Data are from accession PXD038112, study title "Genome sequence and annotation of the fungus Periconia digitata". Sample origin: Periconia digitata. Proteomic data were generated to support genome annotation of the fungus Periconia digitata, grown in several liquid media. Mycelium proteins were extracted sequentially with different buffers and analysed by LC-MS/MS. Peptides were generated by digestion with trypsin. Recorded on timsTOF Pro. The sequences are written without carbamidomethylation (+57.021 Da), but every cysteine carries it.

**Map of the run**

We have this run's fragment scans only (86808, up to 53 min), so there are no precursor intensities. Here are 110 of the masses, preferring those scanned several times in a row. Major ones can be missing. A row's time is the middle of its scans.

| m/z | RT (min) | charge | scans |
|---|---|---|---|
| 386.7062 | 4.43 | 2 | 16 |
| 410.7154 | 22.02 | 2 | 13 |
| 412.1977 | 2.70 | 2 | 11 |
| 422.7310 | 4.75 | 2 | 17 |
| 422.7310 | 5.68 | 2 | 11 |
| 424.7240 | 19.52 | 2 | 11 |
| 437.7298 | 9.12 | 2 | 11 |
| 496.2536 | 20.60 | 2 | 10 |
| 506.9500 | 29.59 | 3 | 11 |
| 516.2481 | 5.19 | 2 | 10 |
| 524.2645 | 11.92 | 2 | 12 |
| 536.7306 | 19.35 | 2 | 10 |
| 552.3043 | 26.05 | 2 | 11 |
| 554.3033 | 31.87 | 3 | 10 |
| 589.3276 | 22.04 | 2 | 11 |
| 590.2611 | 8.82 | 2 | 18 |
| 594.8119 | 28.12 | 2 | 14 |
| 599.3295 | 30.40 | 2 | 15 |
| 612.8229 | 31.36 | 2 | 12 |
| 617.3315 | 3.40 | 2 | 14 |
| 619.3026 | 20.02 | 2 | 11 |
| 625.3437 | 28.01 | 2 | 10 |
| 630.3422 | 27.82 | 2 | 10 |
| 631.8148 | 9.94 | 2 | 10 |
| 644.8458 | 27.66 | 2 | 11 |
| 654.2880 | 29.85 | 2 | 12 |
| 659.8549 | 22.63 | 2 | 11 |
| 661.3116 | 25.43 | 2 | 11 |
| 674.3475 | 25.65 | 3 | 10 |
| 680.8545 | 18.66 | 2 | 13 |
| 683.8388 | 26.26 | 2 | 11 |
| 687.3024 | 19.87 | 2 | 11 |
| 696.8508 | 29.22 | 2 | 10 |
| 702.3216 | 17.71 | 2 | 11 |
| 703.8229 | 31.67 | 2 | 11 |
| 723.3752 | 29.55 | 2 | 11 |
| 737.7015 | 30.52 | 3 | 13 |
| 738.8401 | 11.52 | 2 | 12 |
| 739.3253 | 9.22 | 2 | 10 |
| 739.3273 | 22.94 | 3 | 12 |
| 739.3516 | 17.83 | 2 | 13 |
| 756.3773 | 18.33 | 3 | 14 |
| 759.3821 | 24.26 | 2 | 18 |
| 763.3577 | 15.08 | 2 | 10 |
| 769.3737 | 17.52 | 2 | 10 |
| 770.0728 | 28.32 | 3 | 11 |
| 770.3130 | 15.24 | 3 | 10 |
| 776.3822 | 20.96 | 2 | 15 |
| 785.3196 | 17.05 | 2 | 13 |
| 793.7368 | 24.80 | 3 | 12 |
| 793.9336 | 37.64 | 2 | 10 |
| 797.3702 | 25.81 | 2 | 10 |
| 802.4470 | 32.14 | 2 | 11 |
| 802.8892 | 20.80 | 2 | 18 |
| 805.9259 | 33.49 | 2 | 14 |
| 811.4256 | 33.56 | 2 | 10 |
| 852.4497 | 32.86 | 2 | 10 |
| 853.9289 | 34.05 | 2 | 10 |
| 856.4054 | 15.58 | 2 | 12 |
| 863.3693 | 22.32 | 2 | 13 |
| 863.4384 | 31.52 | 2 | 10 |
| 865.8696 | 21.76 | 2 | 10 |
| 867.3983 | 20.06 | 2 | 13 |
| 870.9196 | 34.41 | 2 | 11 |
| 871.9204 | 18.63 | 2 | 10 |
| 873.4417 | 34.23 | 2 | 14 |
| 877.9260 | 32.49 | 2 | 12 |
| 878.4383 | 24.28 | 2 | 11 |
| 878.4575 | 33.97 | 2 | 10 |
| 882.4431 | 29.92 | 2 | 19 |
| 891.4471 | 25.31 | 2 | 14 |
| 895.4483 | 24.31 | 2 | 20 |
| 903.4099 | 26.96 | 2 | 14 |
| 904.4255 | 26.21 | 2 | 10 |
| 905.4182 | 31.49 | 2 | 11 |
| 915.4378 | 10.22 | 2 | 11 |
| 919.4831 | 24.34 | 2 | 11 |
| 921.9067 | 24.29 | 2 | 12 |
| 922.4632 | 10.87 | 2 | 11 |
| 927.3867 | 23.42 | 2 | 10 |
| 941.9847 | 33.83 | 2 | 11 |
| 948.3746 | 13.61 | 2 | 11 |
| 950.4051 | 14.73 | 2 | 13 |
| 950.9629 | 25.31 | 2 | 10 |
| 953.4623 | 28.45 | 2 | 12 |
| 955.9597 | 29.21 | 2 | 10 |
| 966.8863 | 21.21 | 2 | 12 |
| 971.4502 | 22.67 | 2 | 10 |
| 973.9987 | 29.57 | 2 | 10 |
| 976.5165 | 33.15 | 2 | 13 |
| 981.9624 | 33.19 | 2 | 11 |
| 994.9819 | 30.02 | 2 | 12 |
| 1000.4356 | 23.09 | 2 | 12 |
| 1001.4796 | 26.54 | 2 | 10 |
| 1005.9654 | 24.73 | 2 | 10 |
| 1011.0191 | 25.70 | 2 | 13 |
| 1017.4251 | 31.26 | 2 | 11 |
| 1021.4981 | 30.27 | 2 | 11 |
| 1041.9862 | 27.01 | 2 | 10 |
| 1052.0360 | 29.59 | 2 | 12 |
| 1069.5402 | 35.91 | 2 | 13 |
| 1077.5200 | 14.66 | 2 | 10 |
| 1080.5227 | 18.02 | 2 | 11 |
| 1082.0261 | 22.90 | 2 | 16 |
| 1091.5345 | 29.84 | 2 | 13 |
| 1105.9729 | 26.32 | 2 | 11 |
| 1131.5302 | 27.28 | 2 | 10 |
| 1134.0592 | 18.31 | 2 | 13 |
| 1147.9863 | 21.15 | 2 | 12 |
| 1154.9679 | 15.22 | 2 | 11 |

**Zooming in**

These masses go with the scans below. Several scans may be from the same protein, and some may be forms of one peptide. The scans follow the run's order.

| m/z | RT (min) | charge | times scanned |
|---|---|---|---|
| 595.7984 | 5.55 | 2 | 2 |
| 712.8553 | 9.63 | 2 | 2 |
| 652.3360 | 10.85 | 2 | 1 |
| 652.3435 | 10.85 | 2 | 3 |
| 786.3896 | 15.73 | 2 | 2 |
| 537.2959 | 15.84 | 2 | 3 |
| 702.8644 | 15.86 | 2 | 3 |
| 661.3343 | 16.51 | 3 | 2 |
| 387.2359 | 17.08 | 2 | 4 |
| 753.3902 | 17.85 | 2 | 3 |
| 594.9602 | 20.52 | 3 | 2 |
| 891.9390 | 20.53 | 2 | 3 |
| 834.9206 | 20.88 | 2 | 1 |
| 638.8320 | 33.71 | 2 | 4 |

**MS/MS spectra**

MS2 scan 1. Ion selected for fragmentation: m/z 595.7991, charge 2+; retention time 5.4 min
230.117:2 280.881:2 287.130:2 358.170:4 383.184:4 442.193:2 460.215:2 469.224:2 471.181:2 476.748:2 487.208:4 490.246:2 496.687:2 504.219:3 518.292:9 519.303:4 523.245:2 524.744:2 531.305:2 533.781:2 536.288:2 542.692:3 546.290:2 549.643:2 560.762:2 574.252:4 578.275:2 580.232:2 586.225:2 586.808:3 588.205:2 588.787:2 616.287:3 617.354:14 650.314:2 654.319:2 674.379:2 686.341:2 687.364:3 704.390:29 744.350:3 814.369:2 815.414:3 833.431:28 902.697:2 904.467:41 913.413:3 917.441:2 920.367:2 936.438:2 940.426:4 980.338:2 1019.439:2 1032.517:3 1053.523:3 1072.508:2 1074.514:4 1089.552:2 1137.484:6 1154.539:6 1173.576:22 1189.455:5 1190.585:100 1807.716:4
Assigned peaks:
mz,ion
518.29,y5
617.35,y6
704.39,y7
833.43,y8
904.47,y9
1032.52,y10
1089.55,y11
287.13,b3
358.17,b4
487.21,b5
574.25,b6
744.35,b8
687.36,y7-NH3
815.41,y8-H2O
1072.51,y11-NH3
586.81,parent-H2O^2
ID: TGQAESVAQTAK (99%)
Source protein: Cytochrome b-c1 complex subunit 2, mitochondrial (PDIGIT_LOCUS4020, A0A9W4U9T1)

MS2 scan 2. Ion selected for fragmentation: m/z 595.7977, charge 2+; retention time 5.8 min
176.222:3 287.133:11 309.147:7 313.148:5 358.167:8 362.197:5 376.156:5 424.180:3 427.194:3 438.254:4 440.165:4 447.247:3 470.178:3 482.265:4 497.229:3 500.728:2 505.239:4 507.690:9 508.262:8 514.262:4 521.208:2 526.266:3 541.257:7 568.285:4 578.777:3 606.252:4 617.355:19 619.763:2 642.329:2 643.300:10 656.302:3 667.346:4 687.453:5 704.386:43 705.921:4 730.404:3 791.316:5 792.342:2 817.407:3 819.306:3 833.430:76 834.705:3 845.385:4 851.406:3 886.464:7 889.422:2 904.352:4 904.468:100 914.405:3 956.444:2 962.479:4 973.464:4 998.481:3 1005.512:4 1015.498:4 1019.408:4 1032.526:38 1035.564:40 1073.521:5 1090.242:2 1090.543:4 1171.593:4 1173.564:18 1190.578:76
The same precursor as scan 1 and at about the same time. Recurring here: that scan's b3, b4, y6, y7, y8, y9 and y10.
Assigned peaks:
mz,ion
447.25,y4
617.36,y6
704.39,y7
833.43,y8
904.47,y9
1032.53,y10
287.13,b3
358.17,b4
973.46,b10
886.46,y9-H2O
1015.50,y10-NH3
470.18,b5-NH3
ID: TGQAESVAQTAK (99%)
Source protein: Cytochrome b-c1 complex subunit 2, mitochondrial (PDIGIT_LOCUS4020, A0A9W4U9T1)

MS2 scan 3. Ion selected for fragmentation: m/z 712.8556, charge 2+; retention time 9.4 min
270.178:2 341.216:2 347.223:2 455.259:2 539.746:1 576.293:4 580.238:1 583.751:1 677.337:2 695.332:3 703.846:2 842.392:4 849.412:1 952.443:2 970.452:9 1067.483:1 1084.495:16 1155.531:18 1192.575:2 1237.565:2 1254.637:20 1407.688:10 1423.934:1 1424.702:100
Assigned peaks:
mz,ion
347.22,y3
576.29,y5
842.39,y7
970.45,y9
1084.50,y10
1155.53,y11
677.34,y13^2
270.18,b3
341.22,b4
455.26,b5
849.41,b9
539.75,b11^2
952.44,y9-H2O
1237.57,y12-NH3
695.33,b8-NH3
703.85,parent-H2O^2
1424.70,parent
ID: AVVANGAEHNDLSK (99%)
Source protein: Cytochrome b-c1 complex subunit 2, mitochondrial (PDIGIT_LOCUS4020, A0A9W4U9T1)

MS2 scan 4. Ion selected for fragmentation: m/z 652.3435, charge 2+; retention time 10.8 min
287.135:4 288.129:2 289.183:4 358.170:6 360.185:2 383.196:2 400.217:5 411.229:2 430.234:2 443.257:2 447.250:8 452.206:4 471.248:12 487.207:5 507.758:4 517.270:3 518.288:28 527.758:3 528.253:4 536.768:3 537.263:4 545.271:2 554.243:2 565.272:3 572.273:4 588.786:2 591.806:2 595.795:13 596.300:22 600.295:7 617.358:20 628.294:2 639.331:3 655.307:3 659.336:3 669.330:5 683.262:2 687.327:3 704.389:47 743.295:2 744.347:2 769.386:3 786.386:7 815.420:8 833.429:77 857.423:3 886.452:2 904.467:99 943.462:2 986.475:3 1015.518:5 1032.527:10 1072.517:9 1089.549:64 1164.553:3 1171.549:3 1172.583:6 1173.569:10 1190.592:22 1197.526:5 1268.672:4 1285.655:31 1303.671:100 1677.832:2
Relative to scan 1, this peptide measures about 113.09 Da heavier. Shared peaks include that scan's y5, y6, y7, y8, y9, y10 and y11. Shifted by that mass: that scan's b3 to 400.22 (b4 here), b4 to 471.25 (b5 here), b5 to 600.30 (b6 here), b6 to 687.33 (b7 here), b8 to 857.42 (b9 here).
Assigned peaks:
mz,ion
447.25,y4
518.29,y5
617.36,y6
704.39,y7
833.43,y8
904.47,y9
1032.53,y10
1089.55,y11
545.27,y11^2
1190.59,y12
595.80,y12^2
400.22,b4
471.25,b5
600.30,b6
687.33,b7
786.39,b8
857.42,b9
430.23,y4-NH3
815.42,y8-H2O
886.45,y9-H2O
507.76,y10-H2O^2
1072.52,y11-NH3
536.77,y11-NH3^2
1172.58,y12-H2O
1173.57,y12-NH3
383.20,b4-NH3
443.26,a5
1303.67,parent
287.14,int. TGQ
358.17,int. TGQA
ID: ITGQAESVAQTAK (99%)
Source protein: Cytochrome b-c1 complex subunit 2, mitochondrial (PDIGIT_LOCUS4020, A0A9W4U9T1)

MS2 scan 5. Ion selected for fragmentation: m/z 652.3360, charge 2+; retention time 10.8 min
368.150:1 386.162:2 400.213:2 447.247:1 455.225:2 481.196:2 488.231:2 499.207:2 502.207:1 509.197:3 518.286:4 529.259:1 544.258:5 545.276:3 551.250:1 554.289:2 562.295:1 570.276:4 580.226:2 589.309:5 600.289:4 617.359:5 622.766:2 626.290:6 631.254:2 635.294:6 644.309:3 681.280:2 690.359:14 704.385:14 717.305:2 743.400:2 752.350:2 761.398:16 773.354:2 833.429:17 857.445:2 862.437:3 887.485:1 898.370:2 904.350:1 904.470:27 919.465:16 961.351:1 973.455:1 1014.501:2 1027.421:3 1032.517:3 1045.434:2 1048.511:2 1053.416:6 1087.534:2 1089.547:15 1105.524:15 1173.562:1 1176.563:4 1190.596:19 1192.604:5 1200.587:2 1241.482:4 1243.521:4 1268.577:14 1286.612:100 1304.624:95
Same precursor as scan 4 and at about the same time. Shared peaks include scan 4's y6, y7, y8, y9, y10, y11, y11^2 and y12.
Assigned peaks:
mz,ion
447.25,y4
518.29,y5
617.36,y6
704.39,y7
833.43,y8
904.47,y9
1032.52,y10
1089.55,y11
545.28,y11^2
1190.60,y12
400.21,b4
600.29,b6
857.45,b9
1014.50,y10-H2O
1173.56,y12-NH3
386.16,int. GQAE
ID: ITGQAESVAQTAK (99%)
Source protein: Cytochrome b-c1 complex subunit 2, mitochondrial (PDIGIT_LOCUS4020, A0A9W4U9T1)

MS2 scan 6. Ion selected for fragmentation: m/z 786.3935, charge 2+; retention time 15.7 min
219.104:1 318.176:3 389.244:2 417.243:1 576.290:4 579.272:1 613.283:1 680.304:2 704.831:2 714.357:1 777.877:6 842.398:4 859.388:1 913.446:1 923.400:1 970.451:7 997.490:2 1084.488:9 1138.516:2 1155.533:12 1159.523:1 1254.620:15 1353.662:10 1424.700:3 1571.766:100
Relative to scan 3, the neutral mass is about 147.08 Da heavier. Recurring here: scan 3's y5, y7, y9, y10 and y11. Shifted by that mass, divided by the ion's charge: scan 3's b3 to 417.24 (b4 here), b11^2 to 613.28 (b12^2 here).
Assigned peaks:
mz,ion
576.29,y5
842.40,y7
913.45,y8
970.45,y9
1084.49,y10
1155.53,y11
1254.62,y12
1353.66,y13
1424.70,y14
318.18,b3
417.24,b4
613.28,b12^2
1138.52,y11-NH3
704.83,b14-NH3^2
777.88,parent-NH3^2
1571.77,parent
ID: FAVVANGAEHNDLSK (99%)
Source protein: Cytochrome b-c1 complex subunit 2, mitochondrial (PDIGIT_LOCUS4020, A0A9W4U9T1)

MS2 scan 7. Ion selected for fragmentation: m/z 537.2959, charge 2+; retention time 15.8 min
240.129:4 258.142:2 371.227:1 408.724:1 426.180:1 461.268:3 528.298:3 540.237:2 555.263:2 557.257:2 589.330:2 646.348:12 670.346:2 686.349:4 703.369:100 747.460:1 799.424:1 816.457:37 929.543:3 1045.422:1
Assigned peaks:
mz,ion
461.27,y4
589.33,y5
646.35,y6
703.37,y7
816.46,y8
408.72,y8^2
929.54,y9
258.14,b3
371.23,b4
686.35,y7-NH3
799.42,y8-NH3
240.13,b3-H2O
528.30,parent-H2O^2
ID: GSLLGGQSNIK (99%)
Source protein: Cytochrome b-c1 complex subunit 2, mitochondrial (PDIGIT_LOCUS4020, A0A9W4U9T1)

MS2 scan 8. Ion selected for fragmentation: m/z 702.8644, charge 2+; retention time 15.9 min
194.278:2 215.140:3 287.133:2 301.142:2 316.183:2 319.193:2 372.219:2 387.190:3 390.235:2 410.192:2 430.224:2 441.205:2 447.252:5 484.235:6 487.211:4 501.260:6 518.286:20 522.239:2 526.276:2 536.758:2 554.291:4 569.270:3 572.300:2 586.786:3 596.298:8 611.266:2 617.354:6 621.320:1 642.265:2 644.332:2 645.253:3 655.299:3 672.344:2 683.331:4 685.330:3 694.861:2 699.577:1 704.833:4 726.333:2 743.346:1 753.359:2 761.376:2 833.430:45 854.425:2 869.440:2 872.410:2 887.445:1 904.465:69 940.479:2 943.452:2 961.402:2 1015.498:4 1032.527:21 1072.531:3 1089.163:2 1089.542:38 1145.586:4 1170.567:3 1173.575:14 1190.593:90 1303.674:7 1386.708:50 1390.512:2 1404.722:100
Against scan 4, this peptide measures about 101.04 Da heavier. Recurring here: that scan's y4, y5, y6, y8, y9, y10, y11 and y12. Shifted by that mass: that scan's b4 to 501.26 (b5 here), b5 to 572.30 (b6 here), b8 to 887.45 (b9 here).
Assigned peaks:
mz,ion
319.19,y3
447.25,y4
518.29,y5
617.35,y6
833.43,y8
904.47,y9
1032.53,y10
1089.54,y11
1190.59,y12
1303.67,y13
215.14,b2
316.18,b3
501.26,b5
572.30,b6
887.45,b9
430.22,y4-NH3
1015.50,y10-NH3
1072.53,y11-NH3
536.76,y11-NH3^2
1173.58,y12-NH3
586.79,y12-H2O^2
484.24,b5-NH3
554.29,b6-H2O
683.33,b7-H2O
869.44,b9-H2O
940.48,b10-H2O
1170.57,b12-NH3
1404.72,parent
287.13,int. TGQ
ID: TITGQAESVAQTAK (99%)
Source protein: Cytochrome b-c1 complex subunit 2, mitochondrial (PDIGIT_LOCUS4020, A0A9W4U9T1)

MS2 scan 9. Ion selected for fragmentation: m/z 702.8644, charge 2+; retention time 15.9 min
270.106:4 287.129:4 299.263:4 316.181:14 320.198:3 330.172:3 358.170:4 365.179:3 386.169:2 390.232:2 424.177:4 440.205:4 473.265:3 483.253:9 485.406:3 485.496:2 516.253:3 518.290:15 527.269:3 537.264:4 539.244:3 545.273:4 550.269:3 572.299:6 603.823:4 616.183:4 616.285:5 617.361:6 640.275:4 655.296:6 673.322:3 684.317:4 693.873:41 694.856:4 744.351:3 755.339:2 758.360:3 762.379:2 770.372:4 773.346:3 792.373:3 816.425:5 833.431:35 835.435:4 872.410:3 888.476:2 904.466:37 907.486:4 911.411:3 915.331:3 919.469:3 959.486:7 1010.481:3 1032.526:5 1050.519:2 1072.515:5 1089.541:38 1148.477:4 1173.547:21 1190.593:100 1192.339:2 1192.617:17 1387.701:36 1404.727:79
The same precursor as scan 8 and at about the same time. Recurring here: scan 8's b6, y5, y6, y8, y9, y10, y11 and y12.
Assigned peaks:
mz,ion
518.29,y5
617.36,y6
833.43,y8
904.47,y9
1032.53,y10
1089.54,y11
545.27,y11^2
1190.59,y12
316.18,b3
572.30,b6
1072.52,y11-NH3
483.25,b5-H2O
684.32,b7-NH3
1404.73,parent
358.17,int. TGQA
ID: TITGQAESVAQTAK (99%)
Source protein: Cytochrome b-c1 complex subunit 2, mitochondrial (PDIGIT_LOCUS4020, A0A9W4U9T1)

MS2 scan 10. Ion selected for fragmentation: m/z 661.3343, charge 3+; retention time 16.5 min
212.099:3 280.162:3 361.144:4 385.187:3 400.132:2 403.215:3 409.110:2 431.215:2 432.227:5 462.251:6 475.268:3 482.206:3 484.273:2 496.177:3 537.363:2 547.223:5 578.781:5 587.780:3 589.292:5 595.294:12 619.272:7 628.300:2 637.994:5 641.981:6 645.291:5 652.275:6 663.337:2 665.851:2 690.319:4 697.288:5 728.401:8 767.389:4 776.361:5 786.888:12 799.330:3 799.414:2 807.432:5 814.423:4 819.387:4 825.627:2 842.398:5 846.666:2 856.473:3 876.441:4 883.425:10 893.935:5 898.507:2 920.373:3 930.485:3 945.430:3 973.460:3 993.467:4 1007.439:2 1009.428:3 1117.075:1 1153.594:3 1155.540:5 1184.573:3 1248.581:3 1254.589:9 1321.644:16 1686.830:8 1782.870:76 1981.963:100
Compared with scan 6, the neutral mass is about 410.21 Da heavier. Recurring here: scan 6's y7 and y11. Shifted by that mass: scan 6's b3 to 728.40 (b7 here).
Assigned peaks:
mz,ion
462.25,y4
842.40,y7
1155.54,y11
1254.59,y12
1782.87,y17
728.40,b7
898.51,b9
883.43,y17-NH3^2
280.16,b3-NH3
496.18,int. EHND
ID: AKPNFAVVANGAEHNDLSK (55%)
Source protein: Cytochrome b-c1 complex subunit 2, mitochondrial (PDIGIT_LOCUS4020, A0A9W4U9T1), if the peptide is right

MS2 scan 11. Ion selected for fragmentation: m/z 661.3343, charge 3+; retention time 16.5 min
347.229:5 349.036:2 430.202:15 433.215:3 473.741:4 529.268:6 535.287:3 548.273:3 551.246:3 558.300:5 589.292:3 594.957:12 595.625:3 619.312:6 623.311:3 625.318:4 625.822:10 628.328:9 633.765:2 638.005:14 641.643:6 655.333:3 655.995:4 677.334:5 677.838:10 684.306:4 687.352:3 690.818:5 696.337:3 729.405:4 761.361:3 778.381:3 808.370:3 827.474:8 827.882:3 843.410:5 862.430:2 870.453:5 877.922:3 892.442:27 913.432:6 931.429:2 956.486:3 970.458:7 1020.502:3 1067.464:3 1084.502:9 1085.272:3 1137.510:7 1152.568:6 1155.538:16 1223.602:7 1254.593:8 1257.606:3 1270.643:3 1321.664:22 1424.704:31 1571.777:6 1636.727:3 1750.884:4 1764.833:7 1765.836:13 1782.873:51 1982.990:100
Against scan 6, the neutral mass is about 410.21 Da heavier. Shared peaks include scan 6's y8, y9, y10, y11, y12 and y14.
Assigned peaks:
mz,ion
347.23,y3
913.43,y8
970.46,y9
1084.50,y10
1155.54,y11
1254.59,y12
677.33,y13^2
1424.70,y14
1571.78,y15
843.41,y16^2
1782.87,y17
594.96,y17^3
558.30,b5
827.47,b8
535.29,b11^2
696.34,y6-NH3
1067.46,y10-NH3
1137.51,y11-H2O
1764.83,y17-H2O
1765.84,y17-NH3
655.33,parent-H2O^3
ID: AKPNFAVVANGAEHNDLSK (99%)
Source protein: Cytochrome b-c1 complex subunit 2, mitochondrial (PDIGIT_LOCUS4020, A0A9W4U9T1)

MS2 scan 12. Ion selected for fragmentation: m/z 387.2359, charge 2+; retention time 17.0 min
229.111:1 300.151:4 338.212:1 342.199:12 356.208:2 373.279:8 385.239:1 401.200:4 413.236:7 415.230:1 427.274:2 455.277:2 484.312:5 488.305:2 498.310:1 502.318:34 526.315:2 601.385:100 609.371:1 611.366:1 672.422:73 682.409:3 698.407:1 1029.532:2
Assigned peaks:
mz,ion
373.28,y3
502.32,y4
601.39,y5
672.42,y6
401.20,b4
484.31,y4-H2O
300.15,int. AVE
342.20,int. VEL
413.24,int. AVEL
ID: TAVELIK (95%)
Source protein: Cytochrome b-c1 complex subunit 2, mitochondrial (PDIGIT_LOCUS4020, A0A9W4U9T1)

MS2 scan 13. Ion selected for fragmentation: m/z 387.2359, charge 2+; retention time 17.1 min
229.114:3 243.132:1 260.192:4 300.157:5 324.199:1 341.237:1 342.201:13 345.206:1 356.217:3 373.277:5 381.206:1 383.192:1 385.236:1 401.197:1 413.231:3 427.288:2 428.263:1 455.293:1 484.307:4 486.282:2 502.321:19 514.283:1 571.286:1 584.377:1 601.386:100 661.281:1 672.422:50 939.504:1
The same precursor as scan 12 and at about the same time. The peaks in common include that scan's b4, y3, y4, y5 and y6.
Assigned peaks:
mz,ion
260.19,y2
373.28,y3
502.32,y4
601.39,y5
672.42,y6
401.20,b4
514.28,b5
484.31,y4-H2O
383.19,b4-H2O
229.11,int. VE
243.13,int. EL
342.20,int. VEL
356.22,int. ELI
ID: TAVELIK (99%)
Source protein: Cytochrome b-c1 complex subunit 2, mitochondrial (PDIGIT_LOCUS4020, A0A9W4U9T1)

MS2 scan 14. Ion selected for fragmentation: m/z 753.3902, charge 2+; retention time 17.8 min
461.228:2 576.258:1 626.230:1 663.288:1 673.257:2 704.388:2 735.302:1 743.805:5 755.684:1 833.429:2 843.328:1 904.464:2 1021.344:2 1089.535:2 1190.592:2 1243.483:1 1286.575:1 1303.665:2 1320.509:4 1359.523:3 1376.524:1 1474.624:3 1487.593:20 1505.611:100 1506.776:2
Relative to scan 8, the neutral mass is about 101.05 Da heavier. The peaks in common include scan 8's y8, y9, y11, y12 and y13.
Assigned peaks:
mz,ion
704.39,y7
833.43,y8
904.46,y9
1089.54,y11
1190.59,y12
1303.67,y13
ID: TTITGQAESVAQTAK (90%)
Source protein: Cytochrome b-c1 complex subunit 2, mitochondrial (PDIGIT_LOCUS4020, A0A9W4U9T1)

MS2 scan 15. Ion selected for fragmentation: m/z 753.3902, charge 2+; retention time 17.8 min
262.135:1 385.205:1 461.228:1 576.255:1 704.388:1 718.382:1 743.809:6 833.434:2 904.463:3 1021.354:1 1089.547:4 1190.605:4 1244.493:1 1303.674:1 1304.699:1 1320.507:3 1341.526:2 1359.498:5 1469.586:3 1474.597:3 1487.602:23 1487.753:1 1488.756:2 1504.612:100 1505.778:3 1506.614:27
Same precursor as scan 14 and at about the same time. The peaks in common include that scan's y7, y8, y9, y11, y12 and y13.
Assigned peaks:
mz,ion
704.39,y7
833.43,y8
904.46,y9
1089.55,y11
1190.61,y12
1303.67,y13
1505.78,parent
ID: TTITGQAESVAQTAK (90%)
Source protein: Cytochrome b-c1 complex subunit 2, mitochondrial (PDIGIT_LOCUS4020, A0A9W4U9T1)

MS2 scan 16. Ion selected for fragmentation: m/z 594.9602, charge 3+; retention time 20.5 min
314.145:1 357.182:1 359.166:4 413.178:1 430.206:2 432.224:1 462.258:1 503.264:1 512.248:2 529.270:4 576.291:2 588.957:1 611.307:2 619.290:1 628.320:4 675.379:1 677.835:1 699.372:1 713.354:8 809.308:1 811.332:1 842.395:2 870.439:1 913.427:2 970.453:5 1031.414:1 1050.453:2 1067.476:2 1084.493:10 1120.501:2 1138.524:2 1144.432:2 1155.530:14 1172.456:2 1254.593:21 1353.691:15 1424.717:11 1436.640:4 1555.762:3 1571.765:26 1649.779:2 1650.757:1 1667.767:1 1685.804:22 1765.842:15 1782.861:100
Against scan 11, this peptide measures about 199.12 Da lighter. The peaks in common include that scan's y8, y9, y10, y11, y12, y14 and y15.
Assigned peaks:
mz,ion
462.26,y4
576.29,y5
713.35,y6
357.18,y6^2
842.40,y7
913.43,y8
970.45,y9
1084.49,y10
1155.53,y11
1254.59,y12
1424.72,y14
1571.77,y15
1685.80,y16
359.17,b3
430.21,b4
529.27,b5
699.37,b7
870.44,b9
1436.64,b14
1067.48,y10-NH3
1138.52,y11-NH3
619.29,y12-NH3^2
1667.77,y16-H2O
413.18,b4-NH3
512.25,b5-NH3
611.31,b6-NH3
588.96,parent-H2O^3
1782.86,parent
314.15,int. ANGA
432.22,int. NFAV
ID: PNFAVVANGAEHNDLSK (99%)
Source protein: Cytochrome b-c1 complex subunit 2, mitochondrial (PDIGIT_LOCUS4020, A0A9W4U9T1)

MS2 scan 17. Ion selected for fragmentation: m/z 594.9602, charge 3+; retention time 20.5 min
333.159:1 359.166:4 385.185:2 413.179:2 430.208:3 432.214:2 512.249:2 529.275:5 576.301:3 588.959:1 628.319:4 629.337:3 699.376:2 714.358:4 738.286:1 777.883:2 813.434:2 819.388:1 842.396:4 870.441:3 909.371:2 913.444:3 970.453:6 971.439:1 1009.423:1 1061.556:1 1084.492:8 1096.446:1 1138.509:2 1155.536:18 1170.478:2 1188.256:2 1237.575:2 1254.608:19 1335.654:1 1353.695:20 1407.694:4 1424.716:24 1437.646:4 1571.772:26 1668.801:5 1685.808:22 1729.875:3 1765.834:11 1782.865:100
Same precursor as scan 16 and at about the same time. Recurring here: scan 16's y8, y9, y10, y11, y12, y14, y15 and y16.
Assigned peaks:
mz,ion
576.30,y5
842.40,y7
913.44,y8
970.45,y9
1084.49,y10
1155.54,y11
1254.61,y12
1353.70,y13
1424.72,y14
1571.77,y15
1685.81,y16
359.17,b3
430.21,b4
529.28,b5
699.38,b7
813.43,b8
870.44,b9
1138.51,y11-NH3
1237.58,y12-NH3
1335.65,y13-H2O
1407.69,y14-NH3
777.88,y15-NH3^2
1668.80,y16-NH3
413.18,b4-NH3
512.25,b5-NH3
588.96,parent-H2O^3
1782.87,parent
ID: PNFAVVANGAEHNDLSK (99%)
Source protein: Cytochrome b-c1 complex subunit 2, mitochondrial (PDIGIT_LOCUS4020, A0A9W4U9T1)

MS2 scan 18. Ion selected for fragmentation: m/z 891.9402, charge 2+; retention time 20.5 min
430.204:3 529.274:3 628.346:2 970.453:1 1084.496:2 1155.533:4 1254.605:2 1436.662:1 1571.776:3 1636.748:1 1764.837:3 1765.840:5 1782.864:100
The same neutral mass as scan 16, in a different charge state and at about the same time. Recurring here: scan 16's b4, b5, b14, y9, y10, y11, y12 and y15.
Assigned peaks:
mz,ion
970.45,y9
1084.50,y10
1155.53,y11
1254.61,y12
1571.78,y15
430.20,b4
529.27,b5
628.35,b6
1436.66,b14
1636.75,b16
1782.86,parent
ID: PNFAVVANGAEHNDLSK (99%)
Source protein: Cytochrome b-c1 complex subunit 2, mitochondrial (PDIGIT_LOCUS4020, A0A9W4U9T1)

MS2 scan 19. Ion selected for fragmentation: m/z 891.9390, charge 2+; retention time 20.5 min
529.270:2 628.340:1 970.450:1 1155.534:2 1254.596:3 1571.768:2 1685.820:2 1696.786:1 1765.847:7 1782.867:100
The same precursor as scan 18 and at about the same time. Shared peaks include that scan's b5, b6, y9, y11, y12 and y15.
Assigned peaks:
mz,ion
970.45,y9
1155.53,y11
1254.60,y12
1571.77,y15
1685.82,y16
529.27,b5
628.34,b6
1782.87,parent
ID: PNFAVVANGAEHNDLSK (90%)
Source protein: Cytochrome b-c1 complex subunit 2, mitochondrial (PDIGIT_LOCUS4020, A0A9W4U9T1)

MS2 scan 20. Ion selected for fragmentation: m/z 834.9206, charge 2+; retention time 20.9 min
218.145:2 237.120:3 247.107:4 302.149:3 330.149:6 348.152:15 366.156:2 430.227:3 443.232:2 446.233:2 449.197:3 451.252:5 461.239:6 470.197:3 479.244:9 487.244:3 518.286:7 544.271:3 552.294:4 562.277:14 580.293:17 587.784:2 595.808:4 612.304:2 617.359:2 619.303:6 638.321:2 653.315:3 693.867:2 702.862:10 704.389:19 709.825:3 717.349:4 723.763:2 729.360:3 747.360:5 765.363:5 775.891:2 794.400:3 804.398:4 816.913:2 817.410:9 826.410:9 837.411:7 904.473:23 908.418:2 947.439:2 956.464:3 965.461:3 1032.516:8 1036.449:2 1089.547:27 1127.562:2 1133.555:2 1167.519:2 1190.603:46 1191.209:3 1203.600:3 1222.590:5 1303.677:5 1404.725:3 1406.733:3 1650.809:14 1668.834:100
Against scan 14, the neutral mass is about 163.06 Da heavier. Shared peaks include that scan's y7, y9, y11, y12 and y13.
Assigned peaks:
mz,ion
218.15,y2
518.29,y5
617.36,y6
704.39,y7
904.47,y9
1032.52,y10
1089.55,y11
1190.60,y12
595.81,y12^2
1303.68,y13
1404.73,y14
702.86,y14^2
479.24,b4
580.29,b5
765.36,b7
965.46,b9
1222.59,b12
430.23,y4-NH3
693.87,y14-H2O^2
247.11,b2-H2O
348.15,b3-H2O
461.24,b4-H2O
562.28,b5-H2O
619.30,b6-H2O
747.36,b7-H2O
947.44,b9-H2O
1133.56,b11-H2O
237.12,a2
451.25,a4
826.41,parent-NH3^2
1668.83,parent
ID: YTTITGQAESVAQTAK (99%)
Source protein: Cytochrome b-c1 complex subunit 2, mitochondrial (PDIGIT_LOCUS4020, A0A9W4U9T1)

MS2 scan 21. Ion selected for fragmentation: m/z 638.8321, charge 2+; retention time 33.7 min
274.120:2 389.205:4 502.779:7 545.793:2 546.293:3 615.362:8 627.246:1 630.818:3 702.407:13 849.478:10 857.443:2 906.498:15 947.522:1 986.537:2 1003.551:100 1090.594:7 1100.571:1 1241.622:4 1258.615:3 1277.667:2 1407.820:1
Assigned peaks:
mz,ion
389.21,y4
702.41,y7
849.48,y8
906.50,y9
1003.55,y10
1090.59,y11
545.79,y11^2
274.12,b2
986.54,y10-NH3
ID: WSPGFSLLGNAK (90%)
Source protein: Cytochrome b-c1 complex subunit 2, mitochondrial (PDIGIT_LOCUS4020, A0A9W4U9T1)

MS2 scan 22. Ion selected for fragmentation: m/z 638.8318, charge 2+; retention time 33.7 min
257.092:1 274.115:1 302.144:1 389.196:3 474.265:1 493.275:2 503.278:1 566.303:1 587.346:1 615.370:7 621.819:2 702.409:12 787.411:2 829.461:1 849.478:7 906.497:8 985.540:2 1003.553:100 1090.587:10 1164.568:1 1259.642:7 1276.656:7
Same precursor as scan 21 and at about the same time. The peaks in common include scan 21's b2, y7, y8, y9, y10 and y11.
Assigned peaks:
mz,ion
615.37,y6
702.41,y7
849.48,y8
906.50,y9
1003.55,y10
1090.59,y11
274.12,b2
985.54,y10-H2O
493.28,y10-H2O^2
1276.66,parent
ID: WSPGFSLLGNAK (90%)
Source protein: Cytochrome b-c1 complex subunit 2, mitochondrial (PDIGIT_LOCUS4020, A0A9W4U9T1)

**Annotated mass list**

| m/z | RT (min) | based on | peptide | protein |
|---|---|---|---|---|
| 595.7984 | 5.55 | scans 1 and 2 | TGQAESVAQTAK | Cytochrome b-c1 complex subunit 2, mitochondrial (A0A9W4U9T1) |
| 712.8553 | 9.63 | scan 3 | AVVANGAEHNDLSK | Cytochrome b-c1 complex subunit 2, mitochondrial (A0A9W4U9T1) |
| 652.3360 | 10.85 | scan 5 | ITGQAESVAQTAK | Cytochrome b-c1 complex subunit 2, mitochondrial (A0A9W4U9T1) |
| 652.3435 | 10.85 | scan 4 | ITGQAESVAQTAK | Cytochrome b-c1 complex subunit 2, mitochondrial (A0A9W4U9T1) |
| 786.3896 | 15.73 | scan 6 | FAVVANGAEHNDLSK | Cytochrome b-c1 complex subunit 2, mitochondrial (A0A9W4U9T1) |
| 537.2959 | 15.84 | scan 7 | GSLLGGQSNIK | Cytochrome b-c1 complex subunit 2, mitochondrial (A0A9W4U9T1) |
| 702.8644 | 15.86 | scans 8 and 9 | TITGQAESVAQTAK | Cytochrome b-c1 complex subunit 2, mitochondrial (A0A9W4U9T1) |
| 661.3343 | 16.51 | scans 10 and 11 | AKPNFAVVANGAEHNDLSK | Cytochrome b-c1 complex subunit 2, mitochondrial (A0A9W4U9T1) |
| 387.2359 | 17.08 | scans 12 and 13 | TAVELIK | Cytochrome b-c1 complex subunit 2, mitochondrial (A0A9W4U9T1) |
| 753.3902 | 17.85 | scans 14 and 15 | TTITGQAESVAQTAK | Cytochrome b-c1 complex subunit 2, mitochondrial (A0A9W4U9T1) |
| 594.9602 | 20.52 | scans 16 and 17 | PNFAVVANGAEHNDLSK | Cytochrome b-c1 complex subunit 2, mitochondrial (A0A9W4U9T1) |
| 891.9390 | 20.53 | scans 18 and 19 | PNFAVVANGAEHNDLSK | Cytochrome b-c1 complex subunit 2, mitochondrial (A0A9W4U9T1) |
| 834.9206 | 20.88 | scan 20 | YTTITGQAESVAQTAK | Cytochrome b-c1 complex subunit 2, mitochondrial (A0A9W4U9T1) |
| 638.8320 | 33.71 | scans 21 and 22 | WSPGFSLLGNAK | Cytochrome b-c1 complex subunit 2, mitochondrial (A0A9W4U9T1) |

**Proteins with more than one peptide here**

- Scans 1, 2, 3, 4, 5, 6, 7, 8, 9, 11, 12, 13, 14, 15, 16, 17, 18, 19, 20, 21 and 22: 12 peptides of Cytochrome b-c1 complex subunit 2, mitochondrial (PDIGIT_LOCUS4020, A0A9W4U9T1). These scans cover residues 214-232, 296-318 and 339-361 of its 459 residues. Scan 10 may belong here too.